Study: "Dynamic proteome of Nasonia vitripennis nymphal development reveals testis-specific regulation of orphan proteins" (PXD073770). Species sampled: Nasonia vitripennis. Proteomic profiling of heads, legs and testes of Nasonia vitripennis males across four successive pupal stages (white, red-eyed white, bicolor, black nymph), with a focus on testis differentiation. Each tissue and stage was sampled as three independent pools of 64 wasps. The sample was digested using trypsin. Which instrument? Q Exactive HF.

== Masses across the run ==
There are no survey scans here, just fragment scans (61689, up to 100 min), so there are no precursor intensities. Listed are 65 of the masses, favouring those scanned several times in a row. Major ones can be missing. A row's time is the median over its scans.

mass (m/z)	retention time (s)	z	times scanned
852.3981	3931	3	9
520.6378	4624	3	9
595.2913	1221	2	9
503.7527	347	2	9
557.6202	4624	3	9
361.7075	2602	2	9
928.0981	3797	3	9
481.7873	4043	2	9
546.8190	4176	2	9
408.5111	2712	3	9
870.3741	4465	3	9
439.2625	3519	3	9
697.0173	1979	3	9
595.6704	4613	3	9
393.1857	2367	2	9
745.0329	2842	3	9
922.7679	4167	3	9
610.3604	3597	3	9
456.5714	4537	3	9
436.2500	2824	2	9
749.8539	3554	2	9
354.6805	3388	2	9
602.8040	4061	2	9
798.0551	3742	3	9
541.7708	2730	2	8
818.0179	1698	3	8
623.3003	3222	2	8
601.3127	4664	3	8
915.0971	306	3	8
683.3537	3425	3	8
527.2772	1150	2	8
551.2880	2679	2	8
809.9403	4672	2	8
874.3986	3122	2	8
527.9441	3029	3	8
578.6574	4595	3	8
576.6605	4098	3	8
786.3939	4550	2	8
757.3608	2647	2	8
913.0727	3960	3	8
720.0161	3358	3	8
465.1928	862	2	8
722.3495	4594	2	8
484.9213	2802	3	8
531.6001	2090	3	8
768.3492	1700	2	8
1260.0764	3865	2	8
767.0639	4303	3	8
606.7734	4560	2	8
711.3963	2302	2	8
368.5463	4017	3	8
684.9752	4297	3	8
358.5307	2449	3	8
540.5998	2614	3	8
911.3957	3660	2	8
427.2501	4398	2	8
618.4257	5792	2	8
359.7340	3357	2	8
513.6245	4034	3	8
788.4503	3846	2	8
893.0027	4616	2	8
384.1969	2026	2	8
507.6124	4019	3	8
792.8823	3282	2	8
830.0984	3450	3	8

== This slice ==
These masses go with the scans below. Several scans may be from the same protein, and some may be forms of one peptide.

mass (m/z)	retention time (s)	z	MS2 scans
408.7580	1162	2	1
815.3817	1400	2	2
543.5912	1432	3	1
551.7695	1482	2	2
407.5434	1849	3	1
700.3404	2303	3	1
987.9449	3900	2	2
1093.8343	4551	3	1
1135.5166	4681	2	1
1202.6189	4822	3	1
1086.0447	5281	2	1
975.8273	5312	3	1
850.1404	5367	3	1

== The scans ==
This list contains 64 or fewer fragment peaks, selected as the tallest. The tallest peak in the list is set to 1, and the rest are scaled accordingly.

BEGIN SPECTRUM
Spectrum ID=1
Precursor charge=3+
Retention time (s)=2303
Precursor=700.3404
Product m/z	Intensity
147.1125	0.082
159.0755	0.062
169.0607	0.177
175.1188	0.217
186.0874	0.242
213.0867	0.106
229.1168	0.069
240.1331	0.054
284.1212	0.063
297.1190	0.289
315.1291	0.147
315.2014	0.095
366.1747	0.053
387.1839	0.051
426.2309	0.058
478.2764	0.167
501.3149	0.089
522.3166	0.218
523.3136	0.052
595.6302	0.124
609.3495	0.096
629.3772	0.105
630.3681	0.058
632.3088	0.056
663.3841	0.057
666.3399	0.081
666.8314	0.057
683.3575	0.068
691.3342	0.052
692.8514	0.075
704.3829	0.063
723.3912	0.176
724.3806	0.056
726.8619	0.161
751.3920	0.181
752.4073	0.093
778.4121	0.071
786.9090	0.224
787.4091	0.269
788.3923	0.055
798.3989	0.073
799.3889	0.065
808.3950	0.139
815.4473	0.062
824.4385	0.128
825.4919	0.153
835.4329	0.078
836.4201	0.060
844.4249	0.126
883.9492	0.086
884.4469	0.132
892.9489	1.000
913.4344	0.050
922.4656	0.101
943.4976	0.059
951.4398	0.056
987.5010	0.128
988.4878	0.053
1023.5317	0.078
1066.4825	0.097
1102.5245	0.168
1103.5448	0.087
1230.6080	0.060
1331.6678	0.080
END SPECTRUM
Top hit: EGQPDAGLTKDYTNSPLHR
How sure: 0.99
Source protein: RRM domain-containing protein (A0A7M7H7S5)
Identified fragments: y16(2+) = 892.9489, b3-H2O = 297.1190, y14(2+) 13C = 787.4091, int. GQ = 186.0874, y14(2+) = 786.9090, y4 = 522.3166, y1 = 175.1188, y13(2+) = 751.3920, b2-H2O = 169.0607, y6 = 723.3912, y9 = 1102.5245, b3 = 315.1291, y16-NH3(2+) = 884.4469, y7 = 824.4385, y8 = 987.5010, y15(2+) = 844.4249, int. PD = 213.0867, y5 = 609.3495, y16-H2O(2+) = 883.9492, y11(2+) = 666.3399, y11 = 1331.6678, a2 = 159.0755

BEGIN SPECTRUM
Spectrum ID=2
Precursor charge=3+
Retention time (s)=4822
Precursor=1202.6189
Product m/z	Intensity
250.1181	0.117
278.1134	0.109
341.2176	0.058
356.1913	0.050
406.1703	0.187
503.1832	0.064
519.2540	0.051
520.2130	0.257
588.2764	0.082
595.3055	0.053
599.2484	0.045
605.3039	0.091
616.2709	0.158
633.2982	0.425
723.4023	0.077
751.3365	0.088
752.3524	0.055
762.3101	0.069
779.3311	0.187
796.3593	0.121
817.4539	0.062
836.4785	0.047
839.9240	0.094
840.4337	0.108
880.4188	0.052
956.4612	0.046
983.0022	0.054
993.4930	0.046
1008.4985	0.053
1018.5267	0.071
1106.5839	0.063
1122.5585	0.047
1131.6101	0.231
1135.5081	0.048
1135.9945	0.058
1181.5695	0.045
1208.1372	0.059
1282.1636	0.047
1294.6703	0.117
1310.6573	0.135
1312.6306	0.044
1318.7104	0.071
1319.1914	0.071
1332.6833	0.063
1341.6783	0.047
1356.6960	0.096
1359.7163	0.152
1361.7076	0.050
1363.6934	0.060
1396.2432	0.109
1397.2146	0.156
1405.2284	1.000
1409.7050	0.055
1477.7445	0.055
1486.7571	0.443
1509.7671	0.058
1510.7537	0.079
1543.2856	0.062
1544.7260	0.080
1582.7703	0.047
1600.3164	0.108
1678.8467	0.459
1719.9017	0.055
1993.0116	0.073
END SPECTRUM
Top hit: NYQNIYPPSATLHLSNIPATVSEEEIKEAFTK at M+1
How sure: 0.90
Source protein: RRM domain-containing protein (A0A7M7H7S5)
Identified fragments: y26(2+) = 1405.2284, y15 = 1678.8467, y27(2+) = 1486.7571, b5 = 633.2982, b4 = 520.2130, b3 = 406.1703, b6-NH3 = 779.3311, b5-NH3 = 616.2709, y11 = 1310.6573, b6 = 796.3593, a2 = 250.1181, b2 = 278.1134, y26-H2O(2+) = 1396.2432, y29(2+) = 1600.3164, y25(2+) = 1356.6960, y15(2+) = 839.9240, a5 = 605.3039, y13 = 1510.7537, y6 = 723.4023, y18 = 1993.0116, b4-NH3 = 503.1832, y28(2+) = 1543.2856, y27-H2O(2+) = 1477.7445, y12 = 1409.7050, y5 = 595.3055, int. YQNI = 519.2540, int. QNI = 356.1913, y7 = 836.4785

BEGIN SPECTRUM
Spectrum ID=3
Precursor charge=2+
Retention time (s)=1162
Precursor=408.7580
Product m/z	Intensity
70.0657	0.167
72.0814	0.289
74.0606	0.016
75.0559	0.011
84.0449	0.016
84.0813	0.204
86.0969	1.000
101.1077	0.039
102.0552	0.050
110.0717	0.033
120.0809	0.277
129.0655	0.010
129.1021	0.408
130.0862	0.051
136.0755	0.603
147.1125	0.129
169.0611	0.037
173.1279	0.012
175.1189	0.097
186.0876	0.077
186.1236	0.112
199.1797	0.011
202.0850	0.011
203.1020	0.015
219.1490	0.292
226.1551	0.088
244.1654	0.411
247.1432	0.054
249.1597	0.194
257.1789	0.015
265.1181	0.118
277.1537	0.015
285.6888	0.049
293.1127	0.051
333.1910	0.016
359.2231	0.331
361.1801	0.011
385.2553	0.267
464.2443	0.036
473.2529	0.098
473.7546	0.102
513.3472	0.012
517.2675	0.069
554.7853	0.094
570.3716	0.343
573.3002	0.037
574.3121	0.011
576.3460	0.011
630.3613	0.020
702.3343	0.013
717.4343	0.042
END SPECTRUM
Top hit: VFGKPIR
How sure: 0.98
Source protein: RRM domain-containing protein (A0A7M7H7S5)
Identified fragments: imm L/I = 86.0969, y5 = 570.3716, y6(2+) = 359.2231, a2 = 219.1490, imm V = 72.0814, imm F = 120.0809, y3 = 385.2553, imm K-NH3 = 84.0813, imm P = 70.0657, int. GK = 186.1236, y1 = 175.1189, int. KP = 226.1551, b2 = 247.1432, y5(2+) = 285.6888, y6 = 717.4343, imm K = 101.1077, int. FGK = 333.1910, y4(2+) = 257.1789, y4 = 513.3472

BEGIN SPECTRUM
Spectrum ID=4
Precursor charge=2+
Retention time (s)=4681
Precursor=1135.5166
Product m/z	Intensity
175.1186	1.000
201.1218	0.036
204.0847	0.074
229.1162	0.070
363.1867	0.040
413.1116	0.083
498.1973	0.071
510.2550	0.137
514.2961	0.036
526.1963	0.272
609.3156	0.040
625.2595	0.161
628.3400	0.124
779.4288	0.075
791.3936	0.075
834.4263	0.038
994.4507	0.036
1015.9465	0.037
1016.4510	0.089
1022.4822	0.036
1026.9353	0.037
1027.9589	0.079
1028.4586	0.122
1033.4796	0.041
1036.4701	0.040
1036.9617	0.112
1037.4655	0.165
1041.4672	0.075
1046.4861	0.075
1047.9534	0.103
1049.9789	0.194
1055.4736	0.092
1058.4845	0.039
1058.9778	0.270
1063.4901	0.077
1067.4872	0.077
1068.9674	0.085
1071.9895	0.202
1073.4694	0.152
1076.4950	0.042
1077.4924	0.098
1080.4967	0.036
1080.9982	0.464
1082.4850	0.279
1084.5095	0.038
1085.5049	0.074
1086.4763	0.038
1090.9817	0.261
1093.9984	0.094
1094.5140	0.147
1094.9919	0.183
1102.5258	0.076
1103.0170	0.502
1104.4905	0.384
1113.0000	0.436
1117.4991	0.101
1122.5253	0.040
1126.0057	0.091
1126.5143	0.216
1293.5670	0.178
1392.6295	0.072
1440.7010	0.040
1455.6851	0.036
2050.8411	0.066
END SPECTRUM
Top hit: no reliable match

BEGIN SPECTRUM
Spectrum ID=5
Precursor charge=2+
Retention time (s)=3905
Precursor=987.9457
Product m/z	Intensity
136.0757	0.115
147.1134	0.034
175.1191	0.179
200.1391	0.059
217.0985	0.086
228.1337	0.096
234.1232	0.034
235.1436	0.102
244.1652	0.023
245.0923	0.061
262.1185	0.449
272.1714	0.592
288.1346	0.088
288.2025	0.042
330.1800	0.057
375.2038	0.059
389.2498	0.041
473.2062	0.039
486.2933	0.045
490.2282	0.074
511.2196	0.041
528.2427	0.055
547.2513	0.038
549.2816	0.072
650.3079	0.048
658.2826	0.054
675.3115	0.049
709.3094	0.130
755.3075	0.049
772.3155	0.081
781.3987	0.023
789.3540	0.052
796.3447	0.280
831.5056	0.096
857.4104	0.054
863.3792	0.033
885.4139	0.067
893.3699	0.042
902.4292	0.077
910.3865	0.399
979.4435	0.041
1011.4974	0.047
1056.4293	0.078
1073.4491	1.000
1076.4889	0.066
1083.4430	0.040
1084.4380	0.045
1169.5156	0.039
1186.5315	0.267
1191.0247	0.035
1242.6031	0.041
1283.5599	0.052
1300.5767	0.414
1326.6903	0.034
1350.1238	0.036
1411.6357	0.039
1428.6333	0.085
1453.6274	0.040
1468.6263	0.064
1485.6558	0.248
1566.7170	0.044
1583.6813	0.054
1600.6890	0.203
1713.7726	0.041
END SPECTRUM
Top hit: FNLDGQNIYNSC[Carbamidomethyl]C[Carbamidomethyl]TLR
How sure: 0.99
Source protein: RRM domain-containing protein (A0A7M7H7S5)
Identified fragments: y8 = 1073.4491, b2 = 262.1185, y10 = 1300.5767, y7 = 910.3865, y6 = 796.3447, y9 = 1186.5315, y12 = 1485.6558, y13 = 1600.6890, y1 = 175.1191, y5 = 709.3094, imm Y = 136.0757, int. NL = 228.1337, y11 = 1428.6333, y8-NH3 = 1056.4293, b8 = 902.4292, b4 = 490.2282, y4 = 549.2816, b8-NH3 = 885.4139, y12-NH3 = 1468.6263, b2-NH3 = 245.0923, b3 = 375.2038, int. NL-CO = 200.1391, b6-NH3 = 658.2826, b7 = 789.3540, y10-NH3 = 1283.5599, b6 = 675.3115, y2 = 288.2025, y14 = 1713.7726, y3 = 389.2498, y9-NH3 = 1169.5156, b4-NH3 = 473.2062, b5 = 547.2513, a2 = 234.1232

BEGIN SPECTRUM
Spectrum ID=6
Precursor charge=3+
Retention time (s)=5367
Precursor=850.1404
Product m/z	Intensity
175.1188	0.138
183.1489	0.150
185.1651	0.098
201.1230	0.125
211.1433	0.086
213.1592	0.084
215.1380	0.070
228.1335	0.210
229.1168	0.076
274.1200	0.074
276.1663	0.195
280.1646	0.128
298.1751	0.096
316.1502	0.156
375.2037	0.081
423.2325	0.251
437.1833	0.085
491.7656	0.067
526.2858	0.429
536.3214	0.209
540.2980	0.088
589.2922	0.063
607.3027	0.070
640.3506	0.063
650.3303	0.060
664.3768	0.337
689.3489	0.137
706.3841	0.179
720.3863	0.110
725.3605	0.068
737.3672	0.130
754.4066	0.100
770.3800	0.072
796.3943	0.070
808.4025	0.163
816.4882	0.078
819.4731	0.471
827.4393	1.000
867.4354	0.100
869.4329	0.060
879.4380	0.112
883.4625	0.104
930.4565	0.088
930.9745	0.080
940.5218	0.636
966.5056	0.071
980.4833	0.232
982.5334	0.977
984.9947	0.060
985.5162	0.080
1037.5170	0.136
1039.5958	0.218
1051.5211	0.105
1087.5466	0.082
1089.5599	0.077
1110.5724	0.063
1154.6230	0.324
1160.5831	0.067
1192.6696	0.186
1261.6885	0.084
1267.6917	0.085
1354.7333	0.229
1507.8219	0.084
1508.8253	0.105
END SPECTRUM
Top hit: VIVEHQIYPISLDVLYQIFTR at M+2
How sure: 0.99
Source protein: RRM domain-containing protein (A0A7M7H7S5)
Identified fragments: y6 = 827.4393, b8 = 982.5334, y7 = 940.5218, b7 = 819.4731, int. PISLD = 526.2858, y5 = 664.3768, y9 = 1154.6230, y3 = 423.2325, y11 = 1354.7333, y8 = 1039.5958, y4 = 536.3214, y2 = 276.1663, b10 = 1192.6696, b6 = 706.3841, int. SLD = 316.1502, int. PI-CO = 183.1489, y1 = 175.1188, b6-NH3 = 689.3489, int. PIS-H2O = 280.1646, int. IS = 201.1230, b13 13C = 1508.8253, b13(2+) = 754.4066, a2 = 185.1651, int. PIS = 298.1751, b9(2+) = 540.2980, int. PI = 211.1433, y10 = 1267.6917, b2 = 213.1592, b13 = 1507.8219, b11-H2O = 1261.6885, int. VE = 229.1168, b8(2+) = 491.7656, b11(2+) = 640.3506

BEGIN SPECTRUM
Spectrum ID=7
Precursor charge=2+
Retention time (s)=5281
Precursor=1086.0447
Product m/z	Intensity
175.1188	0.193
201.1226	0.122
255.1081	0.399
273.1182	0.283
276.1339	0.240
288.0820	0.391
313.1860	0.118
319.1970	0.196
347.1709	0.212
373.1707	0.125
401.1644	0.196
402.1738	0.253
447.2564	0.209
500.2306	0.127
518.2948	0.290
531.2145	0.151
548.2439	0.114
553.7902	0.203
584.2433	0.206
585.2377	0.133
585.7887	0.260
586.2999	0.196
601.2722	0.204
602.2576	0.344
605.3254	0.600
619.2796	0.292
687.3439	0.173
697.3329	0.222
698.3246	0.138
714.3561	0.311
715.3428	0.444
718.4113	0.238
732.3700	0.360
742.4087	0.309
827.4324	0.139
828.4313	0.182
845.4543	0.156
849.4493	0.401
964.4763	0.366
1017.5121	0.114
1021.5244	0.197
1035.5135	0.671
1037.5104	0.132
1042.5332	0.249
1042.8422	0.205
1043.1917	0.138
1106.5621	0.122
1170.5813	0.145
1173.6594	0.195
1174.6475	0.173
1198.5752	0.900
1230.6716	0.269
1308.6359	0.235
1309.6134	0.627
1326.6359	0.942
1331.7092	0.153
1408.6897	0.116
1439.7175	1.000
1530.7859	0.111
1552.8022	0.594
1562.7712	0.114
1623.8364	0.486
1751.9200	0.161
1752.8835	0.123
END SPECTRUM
Top hit: NGTFQALIQYADMLSAQTAK
How sure: 0.99
Source protein: RRM domain-containing protein (A0A7M7H7S5)
Identified fragments: y13 = 1439.7175, y12 = 1326.6359, y11 = 1198.5752, y10 = 1035.5135, y12-NH3 = 1309.6134, y6 = 605.3254, y14 = 1552.8022, y15 = 1623.8364, b7-NH3 = 715.3428, y8 = 849.4493, b3-H2O = 255.1081, y9 = 964.4763, b7 = 732.3700, b6-NH3 = 602.2576, b7-H2O = 714.3561, b6 = 619.2796, y5 = 518.2948, b3 = 273.1182, b4-H2O = 402.1738, int. FQ = 276.1339, y7 = 718.4113, y12-H2O = 1308.6359, int. FQA = 347.1709, y4 = 447.2564, b6-H2O = 601.2722, y3 = 319.1970, b8-NH3 = 828.4313, b8 = 845.4543, b5-NH3 = 531.2145, b8-H2O = 827.4324, y2-NH3 = 201.1226, int. QAL = 313.1860, y10-H2O = 1017.5121, b5 = 548.2439

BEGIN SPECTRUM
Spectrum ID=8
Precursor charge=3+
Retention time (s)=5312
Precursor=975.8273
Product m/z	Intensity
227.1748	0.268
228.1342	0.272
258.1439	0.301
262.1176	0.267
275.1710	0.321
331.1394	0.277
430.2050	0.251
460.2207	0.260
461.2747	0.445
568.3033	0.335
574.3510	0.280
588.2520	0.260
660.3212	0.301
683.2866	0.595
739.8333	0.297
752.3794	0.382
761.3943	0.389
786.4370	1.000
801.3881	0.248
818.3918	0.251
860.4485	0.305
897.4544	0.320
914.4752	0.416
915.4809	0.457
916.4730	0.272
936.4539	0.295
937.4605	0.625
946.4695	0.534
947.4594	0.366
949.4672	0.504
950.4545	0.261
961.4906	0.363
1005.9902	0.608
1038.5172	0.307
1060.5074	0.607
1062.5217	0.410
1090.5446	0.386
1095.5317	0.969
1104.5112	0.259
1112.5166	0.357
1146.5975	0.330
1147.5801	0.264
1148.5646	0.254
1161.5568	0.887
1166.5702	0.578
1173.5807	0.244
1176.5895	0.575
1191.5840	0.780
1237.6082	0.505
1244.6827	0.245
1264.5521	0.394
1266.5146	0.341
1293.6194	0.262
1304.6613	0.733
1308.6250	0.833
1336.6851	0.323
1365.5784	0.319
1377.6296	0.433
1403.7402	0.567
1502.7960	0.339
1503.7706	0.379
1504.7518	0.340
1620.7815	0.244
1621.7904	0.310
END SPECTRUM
Top hit: unknown
Some peaks fit a peptide that may have been co-isolated: NM[Oxidation]ITGTSQADC[Carbamidomethyl]AVLIVAAGTGEFEAGISK [z=3] - y9 = 937.4605, y10 = 1038.5172, y11 = 1095.5317, y12 = 1166.5702, y13 = 1237.6082, b12 = 1266.5146, b13 = 1365.5784

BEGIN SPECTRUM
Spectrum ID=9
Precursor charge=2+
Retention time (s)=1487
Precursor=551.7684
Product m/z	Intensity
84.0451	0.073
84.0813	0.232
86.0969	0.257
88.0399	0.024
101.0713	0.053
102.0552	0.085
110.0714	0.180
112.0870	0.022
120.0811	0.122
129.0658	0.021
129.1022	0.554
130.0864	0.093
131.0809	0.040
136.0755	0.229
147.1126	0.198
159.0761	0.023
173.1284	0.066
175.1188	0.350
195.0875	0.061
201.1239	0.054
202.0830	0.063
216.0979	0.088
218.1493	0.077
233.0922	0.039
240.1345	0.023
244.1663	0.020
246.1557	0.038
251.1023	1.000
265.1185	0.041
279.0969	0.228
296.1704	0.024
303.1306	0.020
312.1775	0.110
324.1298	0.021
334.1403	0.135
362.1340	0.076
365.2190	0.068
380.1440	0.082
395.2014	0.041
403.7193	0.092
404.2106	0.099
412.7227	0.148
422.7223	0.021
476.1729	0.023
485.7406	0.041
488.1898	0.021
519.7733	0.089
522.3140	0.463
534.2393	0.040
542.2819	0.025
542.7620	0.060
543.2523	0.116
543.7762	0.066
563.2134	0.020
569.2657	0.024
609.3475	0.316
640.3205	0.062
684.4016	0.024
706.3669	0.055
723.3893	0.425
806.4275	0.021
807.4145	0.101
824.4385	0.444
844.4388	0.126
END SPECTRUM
Relative to scan 1, this peptide measures about 996.48 Da lighter. Recurring here: scan 1's y1, y4, y5, y6 and y7.
Top hit: DYTNSPLHR
How sure: 0.99
Source protein: RRM domain-containing protein (A0A7M7H7S5)
Identified fragments: a2 = 251.1023, y4 = 522.3140, y7 = 824.4385, y6 = 723.3893, y1 = 175.1188, y5 = 609.3475, imm L/I = 86.0969, imm Y = 136.0755, b2 = 279.0969, imm H = 110.0714, y7(2+) = 412.7227, parent-NH3(2+) = 543.2523, y2 = 312.1775, y7-NH3 = 807.4145, y7-NH3(2+) = 404.2106, y7-H2O(2+) = 403.7193, int. TN = 216.0979, b3 = 380.1440, b3-H2O = 362.1340, int. NS = 202.0830, parent-H2O(2+) = 542.7620, y6-NH3 = 706.3669, int. YT = 265.1185, y8-NH3(2+) = 485.7406, y5-H2O(2+) = 296.1704, a1 = 88.0399, b4-H2O = 476.1729, imm R-NH3 = 112.0870, y7-H2O = 806.4275, int. TNS = 303.1306, b5-H2O = 563.2134

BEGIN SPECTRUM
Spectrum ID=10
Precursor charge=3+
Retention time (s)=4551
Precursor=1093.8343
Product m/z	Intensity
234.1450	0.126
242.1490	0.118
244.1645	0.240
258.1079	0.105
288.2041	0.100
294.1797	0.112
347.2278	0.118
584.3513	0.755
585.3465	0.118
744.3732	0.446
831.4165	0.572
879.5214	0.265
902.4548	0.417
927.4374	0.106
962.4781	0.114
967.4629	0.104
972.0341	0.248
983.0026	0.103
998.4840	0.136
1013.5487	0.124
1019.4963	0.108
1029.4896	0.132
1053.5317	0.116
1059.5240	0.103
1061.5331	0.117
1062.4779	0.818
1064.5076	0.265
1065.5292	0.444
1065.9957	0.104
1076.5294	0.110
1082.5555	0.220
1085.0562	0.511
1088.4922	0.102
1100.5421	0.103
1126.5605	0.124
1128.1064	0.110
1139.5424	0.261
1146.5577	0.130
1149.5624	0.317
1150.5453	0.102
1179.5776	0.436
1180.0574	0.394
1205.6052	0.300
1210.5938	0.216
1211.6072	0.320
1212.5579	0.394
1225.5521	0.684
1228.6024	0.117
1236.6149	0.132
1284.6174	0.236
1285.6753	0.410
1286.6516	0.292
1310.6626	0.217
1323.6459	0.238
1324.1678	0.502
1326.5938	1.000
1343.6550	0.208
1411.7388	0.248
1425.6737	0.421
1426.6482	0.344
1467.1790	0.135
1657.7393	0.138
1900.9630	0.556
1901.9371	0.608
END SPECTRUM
Top hit: GKNQAFLEMADEGSAATMVTYC[Carbamidomethyl]ASC[Carbamidomethyl]PAQLR at M+2
How sure: 0.90
Source protein: RRM domain-containing protein (A0A7M7H7S5)
Identified fragments: y11 = 1326.5938, y9 = 1062.4779, y5 = 584.3513, y10 = 1225.5521, y7 = 831.4165, y6 = 744.3732, y12 = 1425.6737, y8 = 902.4548, y14 = 1657.7393, b9 = 1019.4963, y2 = 288.2041

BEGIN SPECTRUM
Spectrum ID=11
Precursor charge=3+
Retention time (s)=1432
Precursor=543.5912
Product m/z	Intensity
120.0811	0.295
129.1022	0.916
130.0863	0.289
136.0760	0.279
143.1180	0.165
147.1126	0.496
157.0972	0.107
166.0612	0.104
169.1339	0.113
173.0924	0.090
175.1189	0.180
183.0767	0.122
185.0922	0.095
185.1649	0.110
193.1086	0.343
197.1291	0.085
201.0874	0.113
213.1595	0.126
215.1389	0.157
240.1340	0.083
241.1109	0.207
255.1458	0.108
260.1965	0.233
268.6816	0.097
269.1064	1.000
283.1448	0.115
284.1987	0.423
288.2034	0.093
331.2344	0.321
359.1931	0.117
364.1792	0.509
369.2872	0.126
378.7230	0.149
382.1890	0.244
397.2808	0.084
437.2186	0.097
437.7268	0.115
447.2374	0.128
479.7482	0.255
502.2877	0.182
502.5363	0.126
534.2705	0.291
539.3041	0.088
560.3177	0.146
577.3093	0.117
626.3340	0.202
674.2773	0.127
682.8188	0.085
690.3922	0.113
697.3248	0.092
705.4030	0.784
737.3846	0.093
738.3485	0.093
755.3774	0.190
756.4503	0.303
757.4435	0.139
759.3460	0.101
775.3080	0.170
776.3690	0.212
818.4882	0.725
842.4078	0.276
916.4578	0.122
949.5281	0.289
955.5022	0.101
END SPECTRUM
Top hit: MHNYQLSESNHLR
How sure: 0.99
Source protein: RRM domain-containing protein (A0A7M7H7S5)
Identified fragments: b2 = 269.1064, imm Y = 136.0760, y7 = 842.4078, a2 = 241.1109, y5 = 626.3340, y6 = 755.3774, y1 = 175.1189, b5 = 674.2773, b3-H2O(2+) = 183.0767, y8 = 955.5022, y6-NH3 = 738.3485, y2 = 288.2034, y4 = 539.3041

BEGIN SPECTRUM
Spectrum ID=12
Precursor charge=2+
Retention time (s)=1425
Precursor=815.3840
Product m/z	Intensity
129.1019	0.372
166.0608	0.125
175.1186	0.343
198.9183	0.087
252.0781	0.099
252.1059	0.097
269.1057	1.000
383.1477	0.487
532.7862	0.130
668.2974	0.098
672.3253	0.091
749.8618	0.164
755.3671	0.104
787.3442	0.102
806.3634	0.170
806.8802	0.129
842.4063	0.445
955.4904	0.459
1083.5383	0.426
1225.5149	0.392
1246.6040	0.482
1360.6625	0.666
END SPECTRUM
Top hit: MHNYQLSESNHLR at M+1
How sure: 0.99
Source protein: RRM domain-containing protein (A0A7M7H7S5)
Identified fragments: b2 = 269.1057, y11 = 1360.6625, b3 = 383.1477, y10 = 1246.6040, y8 = 955.4904, y7 = 842.4063, y9 = 1083.5383, y1 = 175.1186, parent-NH3(2+) = 806.3634, y6 = 755.3671, b6 = 787.3442, int. HN = 252.1059, y11-NH3(2+) = 672.3253

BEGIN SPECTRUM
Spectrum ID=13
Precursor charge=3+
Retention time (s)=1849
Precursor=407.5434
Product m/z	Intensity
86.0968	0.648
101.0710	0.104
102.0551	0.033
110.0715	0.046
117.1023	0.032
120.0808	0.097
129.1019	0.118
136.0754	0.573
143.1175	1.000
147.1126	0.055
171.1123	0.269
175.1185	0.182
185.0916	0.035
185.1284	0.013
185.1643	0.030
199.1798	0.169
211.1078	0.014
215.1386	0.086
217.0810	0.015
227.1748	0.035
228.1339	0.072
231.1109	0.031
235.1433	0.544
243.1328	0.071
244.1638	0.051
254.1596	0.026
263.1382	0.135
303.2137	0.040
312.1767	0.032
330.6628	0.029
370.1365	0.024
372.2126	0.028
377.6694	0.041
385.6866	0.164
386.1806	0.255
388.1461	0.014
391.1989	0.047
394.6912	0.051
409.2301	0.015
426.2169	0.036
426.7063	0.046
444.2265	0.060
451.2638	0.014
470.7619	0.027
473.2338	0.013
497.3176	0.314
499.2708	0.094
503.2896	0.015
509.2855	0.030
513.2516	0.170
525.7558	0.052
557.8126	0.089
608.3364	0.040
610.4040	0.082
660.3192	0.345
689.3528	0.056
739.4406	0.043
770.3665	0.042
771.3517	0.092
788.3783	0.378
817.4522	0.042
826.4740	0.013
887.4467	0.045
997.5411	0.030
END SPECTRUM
Top hit: AVYVQFSNHR
How sure: 0.99
Source protein: RRM domain-containing protein (A0A7M7H7S5)
Identified fragments: a2 = 143.1175, imm Y = 136.0754, int. VY-CO = 235.1433, y6 = 788.3783, y5 = 660.3192, b2 = 171.1123, y6-NH3(2+) = 386.1806, y1 = 175.1185, y4 = 513.2516, y6-H2O(2+) = 385.6866, int. VY = 263.1382, imm Q = 101.0710, imm F = 120.0808, y6-NH3 = 771.3517, int. VQ = 228.1339, y7(2+) = 444.2265, y8(2+) = 525.7558, y6(2+) = 394.6912, int. YVQ = 391.1989, imm H = 110.0715, y7 = 887.4467, y6-H2O = 770.3665, y3 = 426.2169, y2 = 312.1767, y5(2+) = 330.6628

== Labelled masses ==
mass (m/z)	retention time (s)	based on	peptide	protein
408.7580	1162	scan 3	VFGKPIR	RRM domain-containing protein (A0A7M7H7S5)
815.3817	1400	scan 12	MHNYQLSESNHLR at M+1	RRM domain-containing protein (A0A7M7H7S5)
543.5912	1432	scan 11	MHNYQLSESNHLR	RRM domain-containing protein (A0A7M7H7S5)
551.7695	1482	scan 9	DYTNSPLHR	RRM domain-containing protein (A0A7M7H7S5)
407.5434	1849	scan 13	AVYVQFSNHR	RRM domain-containing protein (A0A7M7H7S5)
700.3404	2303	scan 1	EGQPDAGLTKDYTNSPLHR	RRM domain-containing protein (A0A7M7H7S5)
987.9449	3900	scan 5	FNLDGQNIYNSC[Carbamidomethyl]C[Carbamidomethyl]TLR	RRM domain-containing protein (A0A7M7H7S5)
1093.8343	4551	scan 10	GKNQAFLEMADEGSAATMVTYC[Carbamidomethyl]ASC[Carbamidomethyl]PAQLR at M+2	RRM domain-containing protein (A0A7M7H7S5)
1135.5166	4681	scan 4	unknown	-
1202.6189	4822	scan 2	NYQNIYPPSATLHLSNIPATVSEEEIKEAFTK at M+1	RRM domain-containing protein (A0A7M7H7S5)
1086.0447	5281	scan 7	NGTFQALIQYADMLSAQTAK	RRM domain-containing protein (A0A7M7H7S5)
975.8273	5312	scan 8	unknown	-
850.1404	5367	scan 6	VIVEHQIYPISLDVLYQIFTR at M+2	RRM domain-containing protein (A0A7M7H7S5)

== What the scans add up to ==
- Scans 1, 2, 3, 5, 6, 7, 9, 10, 11, 12 and 13: 10 peptides of RRM domain-containing protein (A0A7M7H7S5). These scans cover residues 109-138, 141-150, 201-221, 234-269, 456-462, 476-494, 502-533 and 568-580 of its 588 residues.